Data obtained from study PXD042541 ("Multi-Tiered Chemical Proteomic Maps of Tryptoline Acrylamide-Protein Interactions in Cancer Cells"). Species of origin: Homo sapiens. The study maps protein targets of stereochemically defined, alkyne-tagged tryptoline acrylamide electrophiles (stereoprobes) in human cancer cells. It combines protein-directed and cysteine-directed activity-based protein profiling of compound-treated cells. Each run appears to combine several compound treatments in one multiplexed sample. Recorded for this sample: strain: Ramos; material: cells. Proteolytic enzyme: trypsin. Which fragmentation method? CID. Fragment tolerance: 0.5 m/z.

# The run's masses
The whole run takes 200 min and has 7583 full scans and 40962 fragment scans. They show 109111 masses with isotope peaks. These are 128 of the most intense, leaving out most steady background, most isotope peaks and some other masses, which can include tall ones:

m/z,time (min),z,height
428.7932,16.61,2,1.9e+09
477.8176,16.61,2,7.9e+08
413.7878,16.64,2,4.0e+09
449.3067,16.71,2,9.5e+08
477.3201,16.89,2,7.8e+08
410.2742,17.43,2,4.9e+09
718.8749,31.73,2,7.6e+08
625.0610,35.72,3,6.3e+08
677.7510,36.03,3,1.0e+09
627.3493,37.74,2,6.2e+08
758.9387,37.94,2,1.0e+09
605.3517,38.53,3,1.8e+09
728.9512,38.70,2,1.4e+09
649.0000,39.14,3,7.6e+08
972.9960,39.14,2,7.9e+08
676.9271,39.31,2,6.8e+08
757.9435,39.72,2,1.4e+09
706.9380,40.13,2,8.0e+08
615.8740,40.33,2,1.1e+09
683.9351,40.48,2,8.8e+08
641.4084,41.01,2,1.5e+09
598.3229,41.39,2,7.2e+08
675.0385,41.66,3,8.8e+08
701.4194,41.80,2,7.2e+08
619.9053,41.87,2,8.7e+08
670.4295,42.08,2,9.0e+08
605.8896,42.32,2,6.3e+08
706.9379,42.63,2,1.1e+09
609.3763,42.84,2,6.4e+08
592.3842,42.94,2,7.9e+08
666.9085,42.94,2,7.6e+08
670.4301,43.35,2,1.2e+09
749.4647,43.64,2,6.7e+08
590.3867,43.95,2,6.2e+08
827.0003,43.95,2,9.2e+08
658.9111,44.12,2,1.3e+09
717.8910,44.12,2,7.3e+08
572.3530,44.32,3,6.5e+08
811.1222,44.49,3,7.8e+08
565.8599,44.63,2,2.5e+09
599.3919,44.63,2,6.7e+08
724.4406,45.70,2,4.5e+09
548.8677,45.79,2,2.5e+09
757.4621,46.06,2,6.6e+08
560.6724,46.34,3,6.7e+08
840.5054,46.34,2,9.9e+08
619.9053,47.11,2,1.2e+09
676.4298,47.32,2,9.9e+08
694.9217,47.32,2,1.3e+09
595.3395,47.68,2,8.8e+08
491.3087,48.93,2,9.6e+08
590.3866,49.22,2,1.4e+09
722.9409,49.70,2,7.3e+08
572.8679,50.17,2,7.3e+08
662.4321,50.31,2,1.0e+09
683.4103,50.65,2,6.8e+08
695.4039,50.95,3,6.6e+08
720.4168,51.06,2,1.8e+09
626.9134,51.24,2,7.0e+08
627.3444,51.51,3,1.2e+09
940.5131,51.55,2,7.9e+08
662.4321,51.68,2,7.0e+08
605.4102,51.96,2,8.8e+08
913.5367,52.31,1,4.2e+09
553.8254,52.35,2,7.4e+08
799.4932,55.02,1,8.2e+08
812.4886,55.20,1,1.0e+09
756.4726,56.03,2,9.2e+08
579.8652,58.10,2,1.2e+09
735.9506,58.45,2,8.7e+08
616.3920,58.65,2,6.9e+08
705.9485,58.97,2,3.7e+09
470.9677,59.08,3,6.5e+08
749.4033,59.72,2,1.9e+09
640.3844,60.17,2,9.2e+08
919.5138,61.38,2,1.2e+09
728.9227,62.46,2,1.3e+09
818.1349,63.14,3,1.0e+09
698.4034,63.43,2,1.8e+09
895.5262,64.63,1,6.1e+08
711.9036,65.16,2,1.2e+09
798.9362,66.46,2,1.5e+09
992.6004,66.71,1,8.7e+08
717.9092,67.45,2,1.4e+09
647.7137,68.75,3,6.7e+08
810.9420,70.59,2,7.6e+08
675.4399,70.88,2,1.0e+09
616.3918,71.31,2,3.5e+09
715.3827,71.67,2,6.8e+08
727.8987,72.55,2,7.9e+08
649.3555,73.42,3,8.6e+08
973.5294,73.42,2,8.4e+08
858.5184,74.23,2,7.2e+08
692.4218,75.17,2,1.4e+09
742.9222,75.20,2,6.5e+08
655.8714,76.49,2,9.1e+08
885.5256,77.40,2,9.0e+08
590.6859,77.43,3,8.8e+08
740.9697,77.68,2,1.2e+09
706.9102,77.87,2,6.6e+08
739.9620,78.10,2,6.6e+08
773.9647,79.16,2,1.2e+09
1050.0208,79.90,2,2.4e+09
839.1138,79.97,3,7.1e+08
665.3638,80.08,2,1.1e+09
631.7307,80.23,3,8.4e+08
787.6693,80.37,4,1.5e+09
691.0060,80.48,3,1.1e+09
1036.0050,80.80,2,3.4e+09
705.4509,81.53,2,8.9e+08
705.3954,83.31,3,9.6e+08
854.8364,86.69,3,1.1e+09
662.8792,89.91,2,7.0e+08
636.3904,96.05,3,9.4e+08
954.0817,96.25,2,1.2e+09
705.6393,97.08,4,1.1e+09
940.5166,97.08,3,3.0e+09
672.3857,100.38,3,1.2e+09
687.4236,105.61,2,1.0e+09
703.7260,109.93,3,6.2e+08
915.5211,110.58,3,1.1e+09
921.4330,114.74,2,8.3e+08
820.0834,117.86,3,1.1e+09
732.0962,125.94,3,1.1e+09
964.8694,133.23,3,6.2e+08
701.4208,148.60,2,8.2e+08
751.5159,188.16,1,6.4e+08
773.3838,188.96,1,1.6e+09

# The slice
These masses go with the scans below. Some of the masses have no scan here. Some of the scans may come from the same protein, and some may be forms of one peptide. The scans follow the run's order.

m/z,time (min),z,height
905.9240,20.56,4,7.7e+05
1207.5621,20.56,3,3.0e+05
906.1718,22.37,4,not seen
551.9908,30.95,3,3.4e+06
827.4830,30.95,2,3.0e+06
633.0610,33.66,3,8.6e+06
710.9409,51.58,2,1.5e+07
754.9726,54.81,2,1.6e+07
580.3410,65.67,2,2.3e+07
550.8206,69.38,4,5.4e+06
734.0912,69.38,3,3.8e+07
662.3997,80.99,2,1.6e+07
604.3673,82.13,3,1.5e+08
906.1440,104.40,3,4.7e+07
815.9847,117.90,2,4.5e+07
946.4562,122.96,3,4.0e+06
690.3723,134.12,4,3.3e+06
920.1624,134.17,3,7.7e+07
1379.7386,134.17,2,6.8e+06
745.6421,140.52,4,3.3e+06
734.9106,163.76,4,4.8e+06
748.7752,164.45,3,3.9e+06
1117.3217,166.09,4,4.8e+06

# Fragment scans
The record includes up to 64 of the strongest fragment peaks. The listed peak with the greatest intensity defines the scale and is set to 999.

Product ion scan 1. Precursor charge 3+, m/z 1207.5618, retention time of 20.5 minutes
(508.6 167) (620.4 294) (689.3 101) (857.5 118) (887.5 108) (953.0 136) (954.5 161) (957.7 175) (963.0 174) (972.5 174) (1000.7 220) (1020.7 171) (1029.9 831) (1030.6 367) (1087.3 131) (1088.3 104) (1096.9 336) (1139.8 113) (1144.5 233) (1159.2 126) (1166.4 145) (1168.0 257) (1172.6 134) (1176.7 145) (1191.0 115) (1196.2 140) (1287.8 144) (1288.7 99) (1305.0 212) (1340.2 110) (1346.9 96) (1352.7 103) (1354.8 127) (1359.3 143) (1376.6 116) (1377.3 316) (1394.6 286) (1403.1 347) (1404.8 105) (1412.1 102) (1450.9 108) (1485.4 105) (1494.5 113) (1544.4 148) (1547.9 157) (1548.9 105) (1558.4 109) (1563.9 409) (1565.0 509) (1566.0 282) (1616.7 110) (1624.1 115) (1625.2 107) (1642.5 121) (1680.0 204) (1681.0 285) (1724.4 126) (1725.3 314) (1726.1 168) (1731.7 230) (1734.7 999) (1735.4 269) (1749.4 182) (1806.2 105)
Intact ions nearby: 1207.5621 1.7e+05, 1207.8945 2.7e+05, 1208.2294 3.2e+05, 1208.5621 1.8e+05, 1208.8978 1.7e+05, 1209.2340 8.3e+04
Leading candidate: [TMTpro]-SGGNSYGSGGASYNPGSHGGYGGGSGGGSSYQGK[TMTpro] (good, 90%)
Source protein: Interleukin enhancer-binding factor 3 (ILF3, Q12906)
Assignments:
508.6: y2
620.4: b4
1029.9: y20++
1359.3: b29-H2O++
1376.6: y28++
1547.9: y14-H2O
1548.9: y14-H2O iso1
1558.4: y31++
1563.9: b14
1680.0: y16

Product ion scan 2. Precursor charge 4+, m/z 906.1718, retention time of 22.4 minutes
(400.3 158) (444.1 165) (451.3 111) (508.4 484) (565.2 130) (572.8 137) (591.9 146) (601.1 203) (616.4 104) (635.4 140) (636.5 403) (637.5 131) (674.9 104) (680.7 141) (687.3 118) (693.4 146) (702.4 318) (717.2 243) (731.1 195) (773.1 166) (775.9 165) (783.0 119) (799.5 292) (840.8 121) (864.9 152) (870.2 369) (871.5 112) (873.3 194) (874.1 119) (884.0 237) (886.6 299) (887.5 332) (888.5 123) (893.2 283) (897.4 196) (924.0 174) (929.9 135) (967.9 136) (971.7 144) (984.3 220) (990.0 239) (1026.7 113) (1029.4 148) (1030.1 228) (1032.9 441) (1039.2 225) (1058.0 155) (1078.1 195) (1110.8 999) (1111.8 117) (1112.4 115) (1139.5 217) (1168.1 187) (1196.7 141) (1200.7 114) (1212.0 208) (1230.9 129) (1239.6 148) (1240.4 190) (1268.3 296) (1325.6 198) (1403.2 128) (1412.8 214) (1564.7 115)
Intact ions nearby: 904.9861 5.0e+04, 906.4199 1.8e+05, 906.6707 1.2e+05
Leading candidate: [TMTpro]-SGGN[Deamidated]SYGSGGASYNPGSHGGYGGGSGGGSSYQGK[TMTpro] (good, 85%) / something else (speculative, 15%)
Source protein: Interleukin enhancer-binding factor 3 (ILF3, Q12906)
Assignments:
400.3: y4++
451.3: y1
508.4: y2
572.8: y9++
616.4: y10++
636.5: y3
637.5: y3 iso1
799.5: y4
870.2: y26+++
871.5: b6
886.6: y5
1029.4: b20++ or y20++
1110.8: b21++
1200.7: b11
1212.0: y23++
1239.6: b25++
1268.3: b26++
1564.7: b14

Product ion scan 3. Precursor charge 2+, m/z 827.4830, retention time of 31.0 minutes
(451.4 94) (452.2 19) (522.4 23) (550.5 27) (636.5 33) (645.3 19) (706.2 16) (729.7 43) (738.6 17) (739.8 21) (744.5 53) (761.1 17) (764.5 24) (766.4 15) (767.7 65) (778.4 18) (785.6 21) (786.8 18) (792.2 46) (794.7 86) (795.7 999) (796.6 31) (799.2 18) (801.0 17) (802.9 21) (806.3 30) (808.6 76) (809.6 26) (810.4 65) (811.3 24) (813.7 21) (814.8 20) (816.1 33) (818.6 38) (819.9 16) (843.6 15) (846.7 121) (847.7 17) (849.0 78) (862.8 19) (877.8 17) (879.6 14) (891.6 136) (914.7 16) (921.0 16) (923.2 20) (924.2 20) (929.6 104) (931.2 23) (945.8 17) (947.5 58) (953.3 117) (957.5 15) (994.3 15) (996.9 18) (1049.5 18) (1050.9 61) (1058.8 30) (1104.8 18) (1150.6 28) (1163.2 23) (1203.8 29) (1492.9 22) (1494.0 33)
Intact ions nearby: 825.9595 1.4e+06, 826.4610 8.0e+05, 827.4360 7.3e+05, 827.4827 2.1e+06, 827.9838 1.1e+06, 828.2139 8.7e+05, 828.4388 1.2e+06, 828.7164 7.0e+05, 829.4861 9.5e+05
Leading candidate: [TMTpro]-M[Oxidation]EQVPAQVK[TMTpro] (good, 90%)
Source protein: Threonylcarbamoyladenosine tRNA methylthiotransferase (CDKAL1, Q5VV42)
Assignments:
451.4: y1
550.5: y2
808.6: b4
809.6: b4 iso1
818.6: precursor-H2O++
846.7: y5
847.7: y5 iso1
1203.8: b8

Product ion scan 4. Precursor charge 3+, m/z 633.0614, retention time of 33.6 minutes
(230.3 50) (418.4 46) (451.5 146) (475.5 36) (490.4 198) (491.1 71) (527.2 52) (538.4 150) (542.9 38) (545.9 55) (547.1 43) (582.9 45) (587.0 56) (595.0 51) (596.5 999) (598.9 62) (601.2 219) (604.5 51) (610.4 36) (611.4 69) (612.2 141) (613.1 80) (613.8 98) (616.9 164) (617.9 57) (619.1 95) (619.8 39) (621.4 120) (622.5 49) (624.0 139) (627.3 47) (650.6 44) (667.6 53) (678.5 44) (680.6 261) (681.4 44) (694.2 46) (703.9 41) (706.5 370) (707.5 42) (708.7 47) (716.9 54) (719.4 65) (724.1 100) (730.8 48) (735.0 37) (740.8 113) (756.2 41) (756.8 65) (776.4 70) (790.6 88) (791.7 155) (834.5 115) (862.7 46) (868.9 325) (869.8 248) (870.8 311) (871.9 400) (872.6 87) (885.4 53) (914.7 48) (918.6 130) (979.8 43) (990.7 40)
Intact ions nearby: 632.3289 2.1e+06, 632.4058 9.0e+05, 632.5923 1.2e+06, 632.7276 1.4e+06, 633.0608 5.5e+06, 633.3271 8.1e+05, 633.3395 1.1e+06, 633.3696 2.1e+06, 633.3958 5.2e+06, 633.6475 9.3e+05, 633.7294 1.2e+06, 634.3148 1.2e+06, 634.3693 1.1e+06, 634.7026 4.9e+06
Leading candidate: [TMTpro]-LK[TMTpro]EPDAPSK[TMTpro] (good, 90%)
Source protein: Chromobox protein homolog 2 (CBX2, Q14781)
Assignments:
418.4: b1
451.5: y1
490.4: b3++
538.4: y2
596.5: b5++
680.6: b7++
706.5: y4
707.5: y4 iso1
724.1: b8++
740.8: y8++
918.6: y6
979.8: b3

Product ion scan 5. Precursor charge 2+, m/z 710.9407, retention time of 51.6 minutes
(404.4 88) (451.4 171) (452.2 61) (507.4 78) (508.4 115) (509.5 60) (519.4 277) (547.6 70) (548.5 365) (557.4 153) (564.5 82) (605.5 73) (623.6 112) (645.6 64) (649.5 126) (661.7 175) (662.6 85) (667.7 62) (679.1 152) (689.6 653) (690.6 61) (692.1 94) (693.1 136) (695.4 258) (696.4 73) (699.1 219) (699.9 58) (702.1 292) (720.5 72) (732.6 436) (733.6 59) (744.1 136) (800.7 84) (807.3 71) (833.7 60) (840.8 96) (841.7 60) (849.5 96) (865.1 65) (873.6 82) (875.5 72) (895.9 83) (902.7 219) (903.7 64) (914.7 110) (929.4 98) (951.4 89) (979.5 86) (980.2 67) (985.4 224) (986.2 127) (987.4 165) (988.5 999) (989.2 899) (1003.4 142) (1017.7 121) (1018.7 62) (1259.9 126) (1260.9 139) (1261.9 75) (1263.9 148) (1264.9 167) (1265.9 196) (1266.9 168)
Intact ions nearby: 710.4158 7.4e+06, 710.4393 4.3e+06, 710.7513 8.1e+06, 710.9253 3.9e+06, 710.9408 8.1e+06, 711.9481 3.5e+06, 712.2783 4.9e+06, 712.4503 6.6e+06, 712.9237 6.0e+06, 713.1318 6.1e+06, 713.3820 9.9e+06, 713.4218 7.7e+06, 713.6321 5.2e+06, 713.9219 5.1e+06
Leading candidate: [TMTpro]-VDGLPSPK[TMTpro] (good, 90%)
Source protein: Transcription factor E2F2 (E2F2, Q14209)
Assignments:
404.4: b1
451.4: y1
452.2: y1 iso1
519.4: b2
548.5: y2
689.6: b4
690.6: b4 iso1
702.1: precursor-H2O++
732.6: y4
733.6: y4 iso1
873.6: b6
902.7: y6
903.7: y6 iso1
1017.7: y7
1018.7: y7 iso1

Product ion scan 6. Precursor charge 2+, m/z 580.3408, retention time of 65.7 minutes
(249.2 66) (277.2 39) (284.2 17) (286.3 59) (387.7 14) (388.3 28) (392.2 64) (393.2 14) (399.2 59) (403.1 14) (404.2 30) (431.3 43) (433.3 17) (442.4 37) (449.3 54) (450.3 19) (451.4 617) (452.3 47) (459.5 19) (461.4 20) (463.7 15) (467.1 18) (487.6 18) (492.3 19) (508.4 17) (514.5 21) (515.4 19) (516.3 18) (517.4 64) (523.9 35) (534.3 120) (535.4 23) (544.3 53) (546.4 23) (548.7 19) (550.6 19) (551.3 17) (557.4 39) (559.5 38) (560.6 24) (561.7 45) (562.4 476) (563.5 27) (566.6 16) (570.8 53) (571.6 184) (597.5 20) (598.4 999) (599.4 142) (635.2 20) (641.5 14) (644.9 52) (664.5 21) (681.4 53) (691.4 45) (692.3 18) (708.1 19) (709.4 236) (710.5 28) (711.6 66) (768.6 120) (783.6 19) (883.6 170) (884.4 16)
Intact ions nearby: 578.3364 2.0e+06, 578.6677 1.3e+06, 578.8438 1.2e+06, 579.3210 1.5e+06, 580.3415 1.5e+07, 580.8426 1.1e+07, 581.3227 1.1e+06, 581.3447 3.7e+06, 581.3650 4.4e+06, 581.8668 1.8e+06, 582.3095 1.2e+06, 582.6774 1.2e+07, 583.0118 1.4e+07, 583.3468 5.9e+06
Leading candidate: LYDGLFK[TMTpro] (firm, 99%)
Source protein: DNA damage-binding protein 1 (DDB1, Q16531)
Assignments:
249.2: a2
277.2: b2
392.2: b3
393.2: b3 iso1
431.3: b4-H2O
442.4: y5++
449.3: b4
450.3: b4 iso1
451.4: y1
452.3: y1 iso1
523.9: y6++
534.3: a5
544.3: b5-H2O
562.4: b5
563.5: b5 iso1
571.6: precursor-H2O++
598.4: y2
599.4: y2 iso1
681.4: a6
691.4: b6-H2O
692.3: b6-H2O iso1
709.4: b6
710.5: b6 iso1
711.6: y3
768.6: y4
883.6: y5

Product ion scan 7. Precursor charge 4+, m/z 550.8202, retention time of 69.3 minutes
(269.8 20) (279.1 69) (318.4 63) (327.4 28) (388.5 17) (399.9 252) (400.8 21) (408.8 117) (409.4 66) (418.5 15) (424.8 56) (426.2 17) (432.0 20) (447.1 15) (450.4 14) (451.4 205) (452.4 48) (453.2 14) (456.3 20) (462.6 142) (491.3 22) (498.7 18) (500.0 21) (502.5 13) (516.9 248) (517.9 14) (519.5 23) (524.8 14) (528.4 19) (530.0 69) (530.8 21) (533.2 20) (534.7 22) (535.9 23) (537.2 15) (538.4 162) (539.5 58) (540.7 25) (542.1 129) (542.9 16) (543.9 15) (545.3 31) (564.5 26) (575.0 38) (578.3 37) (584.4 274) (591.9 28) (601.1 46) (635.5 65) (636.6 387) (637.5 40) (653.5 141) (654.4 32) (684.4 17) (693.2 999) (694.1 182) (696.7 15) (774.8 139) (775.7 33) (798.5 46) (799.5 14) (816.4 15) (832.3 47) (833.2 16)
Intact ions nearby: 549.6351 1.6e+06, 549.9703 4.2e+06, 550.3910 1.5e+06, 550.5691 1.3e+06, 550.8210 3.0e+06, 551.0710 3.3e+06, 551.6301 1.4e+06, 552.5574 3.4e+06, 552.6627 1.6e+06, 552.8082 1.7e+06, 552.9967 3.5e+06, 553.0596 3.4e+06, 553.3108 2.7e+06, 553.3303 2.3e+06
Leading candidate: [TMTpro]-RLEPVVSDAIYDSK[TMTpro] (firm, 99%)
Source protein: Nuclear factor NF-kappa-B p105 subunit (NFKB1, P19838)
Assignments:
408.8: y4++
451.4: y1
452.4: y1 iso1
538.4: y2
539.5: y2 iso1
601.1: b8++
635.5: y3-H2O
636.6: b9++
653.5: y3
654.4: y3 iso1
693.2: b10++
774.8: b11++
798.5: y4-H2O
799.5: y4-H2O iso1

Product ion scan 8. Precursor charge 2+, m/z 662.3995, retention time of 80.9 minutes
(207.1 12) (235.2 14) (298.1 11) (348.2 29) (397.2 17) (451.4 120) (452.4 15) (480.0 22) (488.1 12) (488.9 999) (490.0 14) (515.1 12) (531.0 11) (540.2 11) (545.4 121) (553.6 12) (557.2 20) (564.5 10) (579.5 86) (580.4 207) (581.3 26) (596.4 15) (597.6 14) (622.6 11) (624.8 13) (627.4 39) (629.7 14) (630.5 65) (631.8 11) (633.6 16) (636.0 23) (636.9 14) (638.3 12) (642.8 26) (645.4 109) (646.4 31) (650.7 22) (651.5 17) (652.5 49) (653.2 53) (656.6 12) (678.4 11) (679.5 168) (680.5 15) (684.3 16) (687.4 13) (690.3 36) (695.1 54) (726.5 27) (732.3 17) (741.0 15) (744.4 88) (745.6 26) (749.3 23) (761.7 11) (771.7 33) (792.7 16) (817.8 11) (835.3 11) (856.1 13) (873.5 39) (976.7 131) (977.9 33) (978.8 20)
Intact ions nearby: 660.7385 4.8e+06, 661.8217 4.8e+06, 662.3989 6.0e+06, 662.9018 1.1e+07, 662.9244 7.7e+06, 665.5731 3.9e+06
Leading candidate: SFIPSLVEK[TMTpro] (firm, 99%)
Source protein: Ribosome biogenesis protein BOP1 (BOP1, Q14137)
Assignments:
348.2: b3
451.4: y1
452.4: y1 iso1
488.9: y6++
545.4: y7++
580.4: y2
581.3: y2 iso1
627.4: b6-H2O
645.4: b6
646.4: b6 iso1
679.5: y3
680.5: y3 iso1
726.5: b7-H2O
744.4: b7
745.6: b7 iso1
873.5: b8
976.7: y6
977.9: y6 iso1

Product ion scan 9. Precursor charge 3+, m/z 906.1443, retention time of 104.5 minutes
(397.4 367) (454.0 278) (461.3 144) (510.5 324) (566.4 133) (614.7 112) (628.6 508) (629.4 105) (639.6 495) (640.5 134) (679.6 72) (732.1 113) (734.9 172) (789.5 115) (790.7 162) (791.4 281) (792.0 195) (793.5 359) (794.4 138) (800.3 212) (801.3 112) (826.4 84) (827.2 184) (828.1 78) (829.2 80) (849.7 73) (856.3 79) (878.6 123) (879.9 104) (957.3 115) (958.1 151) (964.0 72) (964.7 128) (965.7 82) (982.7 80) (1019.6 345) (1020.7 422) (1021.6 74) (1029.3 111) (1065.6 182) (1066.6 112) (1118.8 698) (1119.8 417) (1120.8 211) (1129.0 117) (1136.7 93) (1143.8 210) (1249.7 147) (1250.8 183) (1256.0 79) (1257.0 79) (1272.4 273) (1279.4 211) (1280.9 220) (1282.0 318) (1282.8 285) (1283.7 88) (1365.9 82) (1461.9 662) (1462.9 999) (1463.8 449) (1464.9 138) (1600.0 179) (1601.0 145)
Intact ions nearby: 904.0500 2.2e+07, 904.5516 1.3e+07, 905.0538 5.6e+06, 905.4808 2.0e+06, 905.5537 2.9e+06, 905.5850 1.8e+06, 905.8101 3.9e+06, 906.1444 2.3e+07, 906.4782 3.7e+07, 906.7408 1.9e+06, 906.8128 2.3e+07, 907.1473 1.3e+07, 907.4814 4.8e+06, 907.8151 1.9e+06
Leading candidate: [TMTpro]-GYNPGLLVHPDLAYLQAEGGGDR (good, 90%)
Source protein: Nuclear factor NF-kappa-B p105 subunit (NFKB1, P19838)
Assignments:
397.4: b5++
454.0: b6++
461.3: y5
510.5: b7++
628.6: b9++
639.6: b3
640.5: b3 iso1
789.5: y8
793.5: b5
794.4: b5 iso1
800.3: y15++
826.4: b13++
849.7: y16++
878.6: a6
964.7: b15++
1019.6: b7
1065.6: y10
1066.6: y10 iso1
1118.8: b8
1119.8: b8 iso1
1129.0: b18++
1136.7: y11
1249.7: y12
1256.0: b9
1257.0: b9 iso1
1461.9: y14

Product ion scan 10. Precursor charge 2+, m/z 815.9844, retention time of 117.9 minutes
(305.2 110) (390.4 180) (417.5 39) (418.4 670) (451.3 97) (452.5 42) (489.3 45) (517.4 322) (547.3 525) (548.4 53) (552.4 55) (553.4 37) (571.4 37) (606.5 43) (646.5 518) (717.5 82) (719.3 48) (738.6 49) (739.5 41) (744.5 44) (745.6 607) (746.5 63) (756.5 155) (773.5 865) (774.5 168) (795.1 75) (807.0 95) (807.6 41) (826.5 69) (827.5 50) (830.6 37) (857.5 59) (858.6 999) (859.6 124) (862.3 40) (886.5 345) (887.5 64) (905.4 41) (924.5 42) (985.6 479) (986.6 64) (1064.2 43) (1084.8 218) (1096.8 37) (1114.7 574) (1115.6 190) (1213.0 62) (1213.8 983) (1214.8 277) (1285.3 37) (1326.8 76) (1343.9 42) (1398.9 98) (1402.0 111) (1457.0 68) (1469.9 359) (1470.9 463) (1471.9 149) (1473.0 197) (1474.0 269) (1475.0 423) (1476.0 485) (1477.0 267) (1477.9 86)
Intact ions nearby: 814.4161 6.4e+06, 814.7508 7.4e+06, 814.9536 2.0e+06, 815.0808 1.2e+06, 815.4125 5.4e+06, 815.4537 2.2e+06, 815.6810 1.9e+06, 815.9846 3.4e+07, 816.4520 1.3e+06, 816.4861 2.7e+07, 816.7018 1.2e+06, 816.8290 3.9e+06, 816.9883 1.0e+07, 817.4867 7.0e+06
Leading candidate: [TMTpro]-LVEVIPEGAMLR (firm, 99%)
Source protein: Threonylcarbamoyladenosine tRNA methylthiotransferase (CDKAL1, Q5VV42)
Assignments:
390.4: a1
418.4: b1
489.3: a2
517.4: b2
547.3: y5
548.4: y5 iso1
646.5: b3
717.5: a4
745.6: b4
746.5: b4 iso1
756.5: y7-NH3
773.5: y7
774.5: y7 iso1
807.0: precursor-H2O++
830.6: a5
858.6: b5
859.6: b5 iso1
886.5: y8
887.5: y8 iso1
985.6: y9
986.6: y9 iso1
1084.8: b7
1096.8: y10-H2O
1114.7: y10
1115.6: y10 iso1
1213.8: y11
1214.8: y11 iso1
1326.8: b10-NH3
1343.9: b10
1457.0: b11

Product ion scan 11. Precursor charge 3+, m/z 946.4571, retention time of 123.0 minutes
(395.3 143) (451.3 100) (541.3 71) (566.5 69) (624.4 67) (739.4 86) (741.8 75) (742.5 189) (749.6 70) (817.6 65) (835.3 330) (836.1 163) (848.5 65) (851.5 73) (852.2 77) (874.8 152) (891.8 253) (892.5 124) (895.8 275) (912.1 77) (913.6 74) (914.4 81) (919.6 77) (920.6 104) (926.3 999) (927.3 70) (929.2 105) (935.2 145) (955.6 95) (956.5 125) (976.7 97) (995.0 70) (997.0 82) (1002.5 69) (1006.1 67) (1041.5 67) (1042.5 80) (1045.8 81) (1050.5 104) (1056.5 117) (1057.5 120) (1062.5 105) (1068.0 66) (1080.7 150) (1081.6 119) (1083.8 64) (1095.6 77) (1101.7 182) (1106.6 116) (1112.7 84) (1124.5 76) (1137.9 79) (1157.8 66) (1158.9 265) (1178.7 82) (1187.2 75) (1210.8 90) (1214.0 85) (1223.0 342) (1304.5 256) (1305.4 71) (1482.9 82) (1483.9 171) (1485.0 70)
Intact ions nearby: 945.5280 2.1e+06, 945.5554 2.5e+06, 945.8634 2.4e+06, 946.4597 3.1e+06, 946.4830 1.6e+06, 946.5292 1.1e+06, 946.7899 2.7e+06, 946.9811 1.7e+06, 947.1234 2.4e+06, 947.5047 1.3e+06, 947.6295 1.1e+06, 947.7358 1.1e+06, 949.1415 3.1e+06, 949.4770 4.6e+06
Leading candidate: [TMTpro]-QSFQEGVC[Carbamidomethyl]EIWLTSEDTGAYGR (good, 90%)
Source protein: Threonylcarbamoyladenosine tRNA methylthiotransferase (CDKAL1, Q5VV42)
Assignments:
395.3: y3
624.4: y6
739.4: y7
835.3: b11++
851.5: y8-NH3
891.8: b12++
929.2: y16++
955.6: y9
976.7: b14-H2O++
1050.5: b15++
1056.5: y10
1062.5: b7-H2O
1080.7: b7
1081.6: b7 iso1
1482.9: b10

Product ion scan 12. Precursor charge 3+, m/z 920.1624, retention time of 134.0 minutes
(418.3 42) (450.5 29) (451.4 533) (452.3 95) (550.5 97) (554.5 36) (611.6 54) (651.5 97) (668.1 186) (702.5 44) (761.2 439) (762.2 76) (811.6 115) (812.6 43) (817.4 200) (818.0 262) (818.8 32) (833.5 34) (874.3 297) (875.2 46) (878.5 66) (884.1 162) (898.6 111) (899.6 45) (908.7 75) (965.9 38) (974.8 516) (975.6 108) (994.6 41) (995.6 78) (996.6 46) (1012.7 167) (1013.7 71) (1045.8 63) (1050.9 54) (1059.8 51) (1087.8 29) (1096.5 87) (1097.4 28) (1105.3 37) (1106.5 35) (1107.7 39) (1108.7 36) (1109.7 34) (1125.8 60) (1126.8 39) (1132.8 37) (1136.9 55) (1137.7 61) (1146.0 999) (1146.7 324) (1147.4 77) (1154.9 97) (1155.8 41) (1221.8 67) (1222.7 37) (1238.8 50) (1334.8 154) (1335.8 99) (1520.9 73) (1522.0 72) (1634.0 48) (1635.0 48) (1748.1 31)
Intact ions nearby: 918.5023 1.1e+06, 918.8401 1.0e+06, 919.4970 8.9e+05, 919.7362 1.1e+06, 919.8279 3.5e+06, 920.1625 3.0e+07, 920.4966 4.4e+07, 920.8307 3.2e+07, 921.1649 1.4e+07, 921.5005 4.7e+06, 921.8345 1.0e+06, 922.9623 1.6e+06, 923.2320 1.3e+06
Leading candidate: [TMTpro]-ITENASDADLWLLNSC[Carbamidomethyl]TVK[TMTpro] (firm, 99%)
Source protein: Threonylcarbamoyladenosine tRNA methylthiotransferase (CDKAL1, Q5VV42)
Assignments:
418.3: b1
451.4: y1
452.3: y1 iso1
550.5: y2
651.5: y3
668.1: b10++
761.2: b11++
811.6: y4
812.6: y4 iso1
817.4: b12++
833.5: b5
874.3: b13++
898.6: y5
899.6: y5 iso1
974.8: b15++
994.6: y6-H2O
995.6: y6-NH3
996.6: y6-NH3 iso1
1012.7: y6
1013.7: y6 iso1
1096.5: b17-H2O++ or b17-NH3++
1105.3: b17++
1107.7: y7-H2O
1125.8: y7
1126.8: y7 iso1
1146.0: b18-H2O++
1154.9: b18++
1238.8: y8
1334.8: b10
1335.8: b10 iso1
1634.0: b12
1635.0: b12 iso1

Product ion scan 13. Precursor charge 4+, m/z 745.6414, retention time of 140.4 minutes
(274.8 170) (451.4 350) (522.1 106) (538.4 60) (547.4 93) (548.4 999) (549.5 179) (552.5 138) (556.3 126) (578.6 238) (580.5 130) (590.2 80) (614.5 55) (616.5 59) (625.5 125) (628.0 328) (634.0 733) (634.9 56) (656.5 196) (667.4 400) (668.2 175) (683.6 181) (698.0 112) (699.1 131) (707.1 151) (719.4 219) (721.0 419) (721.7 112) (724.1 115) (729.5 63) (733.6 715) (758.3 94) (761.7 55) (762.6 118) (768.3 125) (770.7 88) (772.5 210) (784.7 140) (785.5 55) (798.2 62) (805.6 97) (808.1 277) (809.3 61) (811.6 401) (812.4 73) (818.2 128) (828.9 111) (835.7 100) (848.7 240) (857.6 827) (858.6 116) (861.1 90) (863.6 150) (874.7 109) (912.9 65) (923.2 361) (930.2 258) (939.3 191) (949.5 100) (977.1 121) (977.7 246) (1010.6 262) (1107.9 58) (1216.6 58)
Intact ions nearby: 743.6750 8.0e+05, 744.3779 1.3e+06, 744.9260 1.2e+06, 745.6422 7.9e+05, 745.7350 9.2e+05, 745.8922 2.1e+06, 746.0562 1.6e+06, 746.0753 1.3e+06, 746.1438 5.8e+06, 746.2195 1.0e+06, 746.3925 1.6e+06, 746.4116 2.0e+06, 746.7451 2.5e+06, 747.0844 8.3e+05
Leading candidate: [TMTpro]-DPNTYFIVGTAMVYPEEAEPK[TMTpro] (good, 90%)
Source protein: DNA damage-binding protein 1 (DDB1, Q16531)
Assignments:
274.8: y2++
451.4: y1
548.4: y2
549.5: y2 iso1
552.5: y7++
614.5: b3-NH3
628.0: b8++
634.0: y8++
683.6: y9++
698.0: b10-H2O++
707.1: b10++
733.6: b11-H2O++
784.7: y11++
808.1: b12++
857.6: b13++
863.6: y13++
912.9: y14++
930.2: b14-H2O++
939.3: b14++
1216.6: b19++

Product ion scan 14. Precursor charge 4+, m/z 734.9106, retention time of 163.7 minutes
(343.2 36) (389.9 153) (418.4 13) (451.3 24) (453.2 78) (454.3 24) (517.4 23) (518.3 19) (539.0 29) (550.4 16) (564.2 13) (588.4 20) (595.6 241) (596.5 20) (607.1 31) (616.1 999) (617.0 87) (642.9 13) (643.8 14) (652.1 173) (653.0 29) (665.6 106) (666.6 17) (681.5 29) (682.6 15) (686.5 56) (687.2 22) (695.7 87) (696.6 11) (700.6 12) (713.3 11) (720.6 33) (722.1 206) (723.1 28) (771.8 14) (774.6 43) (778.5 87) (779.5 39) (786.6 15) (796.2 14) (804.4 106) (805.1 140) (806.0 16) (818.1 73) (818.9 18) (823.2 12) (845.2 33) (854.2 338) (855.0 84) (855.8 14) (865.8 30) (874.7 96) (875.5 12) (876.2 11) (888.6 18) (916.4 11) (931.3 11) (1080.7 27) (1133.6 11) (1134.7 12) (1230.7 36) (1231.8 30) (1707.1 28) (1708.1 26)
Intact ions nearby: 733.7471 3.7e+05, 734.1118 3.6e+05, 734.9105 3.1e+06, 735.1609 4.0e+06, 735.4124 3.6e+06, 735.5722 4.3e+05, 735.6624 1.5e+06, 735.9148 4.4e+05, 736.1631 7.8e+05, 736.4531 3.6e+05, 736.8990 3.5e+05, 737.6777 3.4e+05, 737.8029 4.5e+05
Leading candidate: [TMTpro]-LVAGSTDQLLSAFVPPEEPPLQPAR (firm, 99%)
Source protein: Ribosome biogenesis protein BOP1 (BOP1, Q14137)
Assignments:
343.2: y3
389.9: y7++
453.2: y4-H2O
454.3: y4-H2O iso1
517.4: b2
539.0: b8++
588.4: b3
595.6: b9++
616.1: y11++
652.1: b10++
665.6: y12++
681.5: y6
682.6: y6 iso1
695.7: b11++
722.1: b12-H2O++
774.6: y14++
778.5: y7
779.5: y7 iso1
804.4: b13++
818.1: y15++
845.2: b14-H2O++
854.2: b14++
874.7: y16++
1230.7: y11
1231.8: y11 iso1
1707.1: b14
1708.1: b14 iso1

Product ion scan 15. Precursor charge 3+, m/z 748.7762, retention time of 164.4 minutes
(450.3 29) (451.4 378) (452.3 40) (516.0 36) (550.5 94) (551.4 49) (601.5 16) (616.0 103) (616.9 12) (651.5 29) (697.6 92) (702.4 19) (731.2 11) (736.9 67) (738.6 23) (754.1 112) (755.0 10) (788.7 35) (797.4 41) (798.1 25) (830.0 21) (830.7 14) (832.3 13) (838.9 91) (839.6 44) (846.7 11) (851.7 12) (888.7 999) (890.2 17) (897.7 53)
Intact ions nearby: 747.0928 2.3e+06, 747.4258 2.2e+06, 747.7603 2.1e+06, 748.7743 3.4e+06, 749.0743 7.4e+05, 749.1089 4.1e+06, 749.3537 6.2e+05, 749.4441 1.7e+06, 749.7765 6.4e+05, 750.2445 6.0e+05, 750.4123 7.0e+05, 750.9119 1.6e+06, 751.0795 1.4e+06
Leading candidate: [TMTpro]-AEIDILAAEYISTVK[TMTpro] (good, 90%)
Source protein: Inhibitor of growth protein 5 (ING5, Q8WYH8)
Assignments:
451.4: y1
452.3: y1 iso1
516.0: b7++
550.5: y2
616.0: b9++
651.5: y3
697.6: b10++
738.6: y4
754.1: b11++
788.7: b12-H2O++
797.4: b12++
838.9: b13-H2O++
888.7: b14-H2O++
897.7: b14++

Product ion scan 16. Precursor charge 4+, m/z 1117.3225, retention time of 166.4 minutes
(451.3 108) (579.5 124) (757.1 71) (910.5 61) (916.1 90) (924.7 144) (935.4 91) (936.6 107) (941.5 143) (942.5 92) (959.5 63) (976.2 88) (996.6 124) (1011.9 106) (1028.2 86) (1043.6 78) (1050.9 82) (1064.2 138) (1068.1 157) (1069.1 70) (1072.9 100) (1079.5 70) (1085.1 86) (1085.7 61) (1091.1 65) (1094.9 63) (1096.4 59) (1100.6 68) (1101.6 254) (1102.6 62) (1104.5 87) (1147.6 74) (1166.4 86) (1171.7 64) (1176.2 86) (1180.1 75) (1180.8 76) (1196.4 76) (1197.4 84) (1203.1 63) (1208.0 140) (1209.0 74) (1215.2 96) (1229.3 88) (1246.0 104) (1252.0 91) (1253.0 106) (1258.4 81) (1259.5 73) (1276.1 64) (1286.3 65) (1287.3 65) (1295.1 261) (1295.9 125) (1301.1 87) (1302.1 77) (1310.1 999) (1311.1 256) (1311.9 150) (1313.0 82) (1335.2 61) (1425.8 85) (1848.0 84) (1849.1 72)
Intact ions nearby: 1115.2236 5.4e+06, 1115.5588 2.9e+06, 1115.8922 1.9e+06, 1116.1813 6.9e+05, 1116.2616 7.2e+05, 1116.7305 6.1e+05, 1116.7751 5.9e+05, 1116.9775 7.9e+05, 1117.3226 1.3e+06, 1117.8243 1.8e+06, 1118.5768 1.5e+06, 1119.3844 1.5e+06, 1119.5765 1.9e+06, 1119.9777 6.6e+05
Leading candidate: [TMTpro]-EVNYMC[Carbamidomethyl]PLNSDGYPDSLALANNSTLTIGTIDEIQK[TMTpro] at M+1 (good, 85%) / something else (speculative, 15%)
Source protein: DNA damage-binding protein 1 (DDB1, Q16531)
Assignments:
451.3: y1
579.5: y2
757.1: b10++
924.7: b13++ or b5-NH3
936.6: y5
941.5: b5
942.5: b5 iso1
976.2: y15++
1011.9: y16++
1068.1: y17++
1094.9: y18-H2O++
1101.6: b6
1102.6: b6 iso1
1166.4: b18++
1208.0: y8
1209.0: y8 iso1
1258.4: b20++
1310.1: y22++
1425.8: b9
1848.0: b13
1849.1: b13 iso1

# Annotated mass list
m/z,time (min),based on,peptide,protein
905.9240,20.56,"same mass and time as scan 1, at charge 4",[TMTpro]-SGGNSYGSGGASYNPGSHGGYGGGSGGGSSYQGK[TMTpro],ILF3
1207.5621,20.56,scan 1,[TMTpro]-SGGNSYGSGGASYNPGSHGGYGGGSGGGSSYQGK[TMTpro],ILF3
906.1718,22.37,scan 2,[TMTpro]-SGGN[Deamidated]SYGSGGASYNPGSHGGYGGGSGGGSSYQGK[TMTpro],ILF3
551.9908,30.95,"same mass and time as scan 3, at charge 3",[TMTpro]-M[Oxidation]EQVPAQVK[TMTpro],CDKAL1
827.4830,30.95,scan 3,[TMTpro]-M[Oxidation]EQVPAQVK[TMTpro],CDKAL1
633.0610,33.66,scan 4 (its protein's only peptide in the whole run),[TMTpro]-LK[TMTpro]EPDAPSK[TMTpro],CBX2 (rests on one peptide)
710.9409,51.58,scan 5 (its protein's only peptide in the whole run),[TMTpro]-VDGLPSPK[TMTpro],E2F2 (rests on one peptide)
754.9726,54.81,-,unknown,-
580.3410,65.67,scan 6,LYDGLFK[TMTpro],DDB1
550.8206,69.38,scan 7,[TMTpro]-RLEPVVSDAIYDSK[TMTpro],NFKB1
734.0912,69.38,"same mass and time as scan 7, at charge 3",[TMTpro]-RLEPVVSDAIYDSK[TMTpro],NFKB1
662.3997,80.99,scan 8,SFIPSLVEK[TMTpro],BOP1
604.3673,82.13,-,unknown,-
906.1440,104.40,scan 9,[TMTpro]-GYNPGLLVHPDLAYLQAEGGGDR,NFKB1
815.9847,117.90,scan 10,[TMTpro]-LVEVIPEGAMLR,CDKAL1
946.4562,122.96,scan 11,[TMTpro]-QSFQEGVC[Carbamidomethyl]EIWLTSEDTGAYGR,CDKAL1
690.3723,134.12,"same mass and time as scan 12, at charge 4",[TMTpro]-ITENASDADLWLLNSC[Carbamidomethyl]TVK[TMTpro],CDKAL1
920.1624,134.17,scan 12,[TMTpro]-ITENASDADLWLLNSC[Carbamidomethyl]TVK[TMTpro],CDKAL1
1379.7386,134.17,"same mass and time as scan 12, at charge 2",[TMTpro]-ITENASDADLWLLNSC[Carbamidomethyl]TVK[TMTpro],CDKAL1
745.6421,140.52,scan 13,[TMTpro]-DPNTYFIVGTAMVYPEEAEPK[TMTpro],DDB1
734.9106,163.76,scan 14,[TMTpro]-LVAGSTDQLLSAFVPPEEPPLQPAR,BOP1
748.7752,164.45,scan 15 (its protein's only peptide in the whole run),[TMTpro]-AEIDILAAEYISTVK[TMTpro],ING5 (rests on one peptide)
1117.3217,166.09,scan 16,[TMTpro]-EVNYMC[Carbamidomethyl]PLNSDGYPDSLALANNSTLTIGTIDEIQK[TMTpro] at M+1,DDB1

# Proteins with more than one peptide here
- Scans 3, 10, 11 and 12: 4 peptides of Threonylcarbamoyladenosine tRNA methylthiotransferase (CDKAL1, Q5VV42). These scans cover residues 94-112, 244-265, 278-289 and 405-413 of its 579 residues.
- Scans 6, 13 and 16: 3 peptides of DNA damage-binding protein 1 (DDB1, Q16531). These scans cover residues 135-141, 675-709 and 824-844 of its 1140 residues.
- Scans 7 and 9: 2 peptides of Nuclear factor NF-kappa-B p105 subunit (NFKB1, P19838). These scans cover residues 164-186 and 230-243 of its 968 residues.
- Scans 8 and 14: 2 peptides of Ribosome biogenesis protein BOP1 (BOP1, Q14137). These scans cover residues 245-253 and 490-514 of its 746 residues.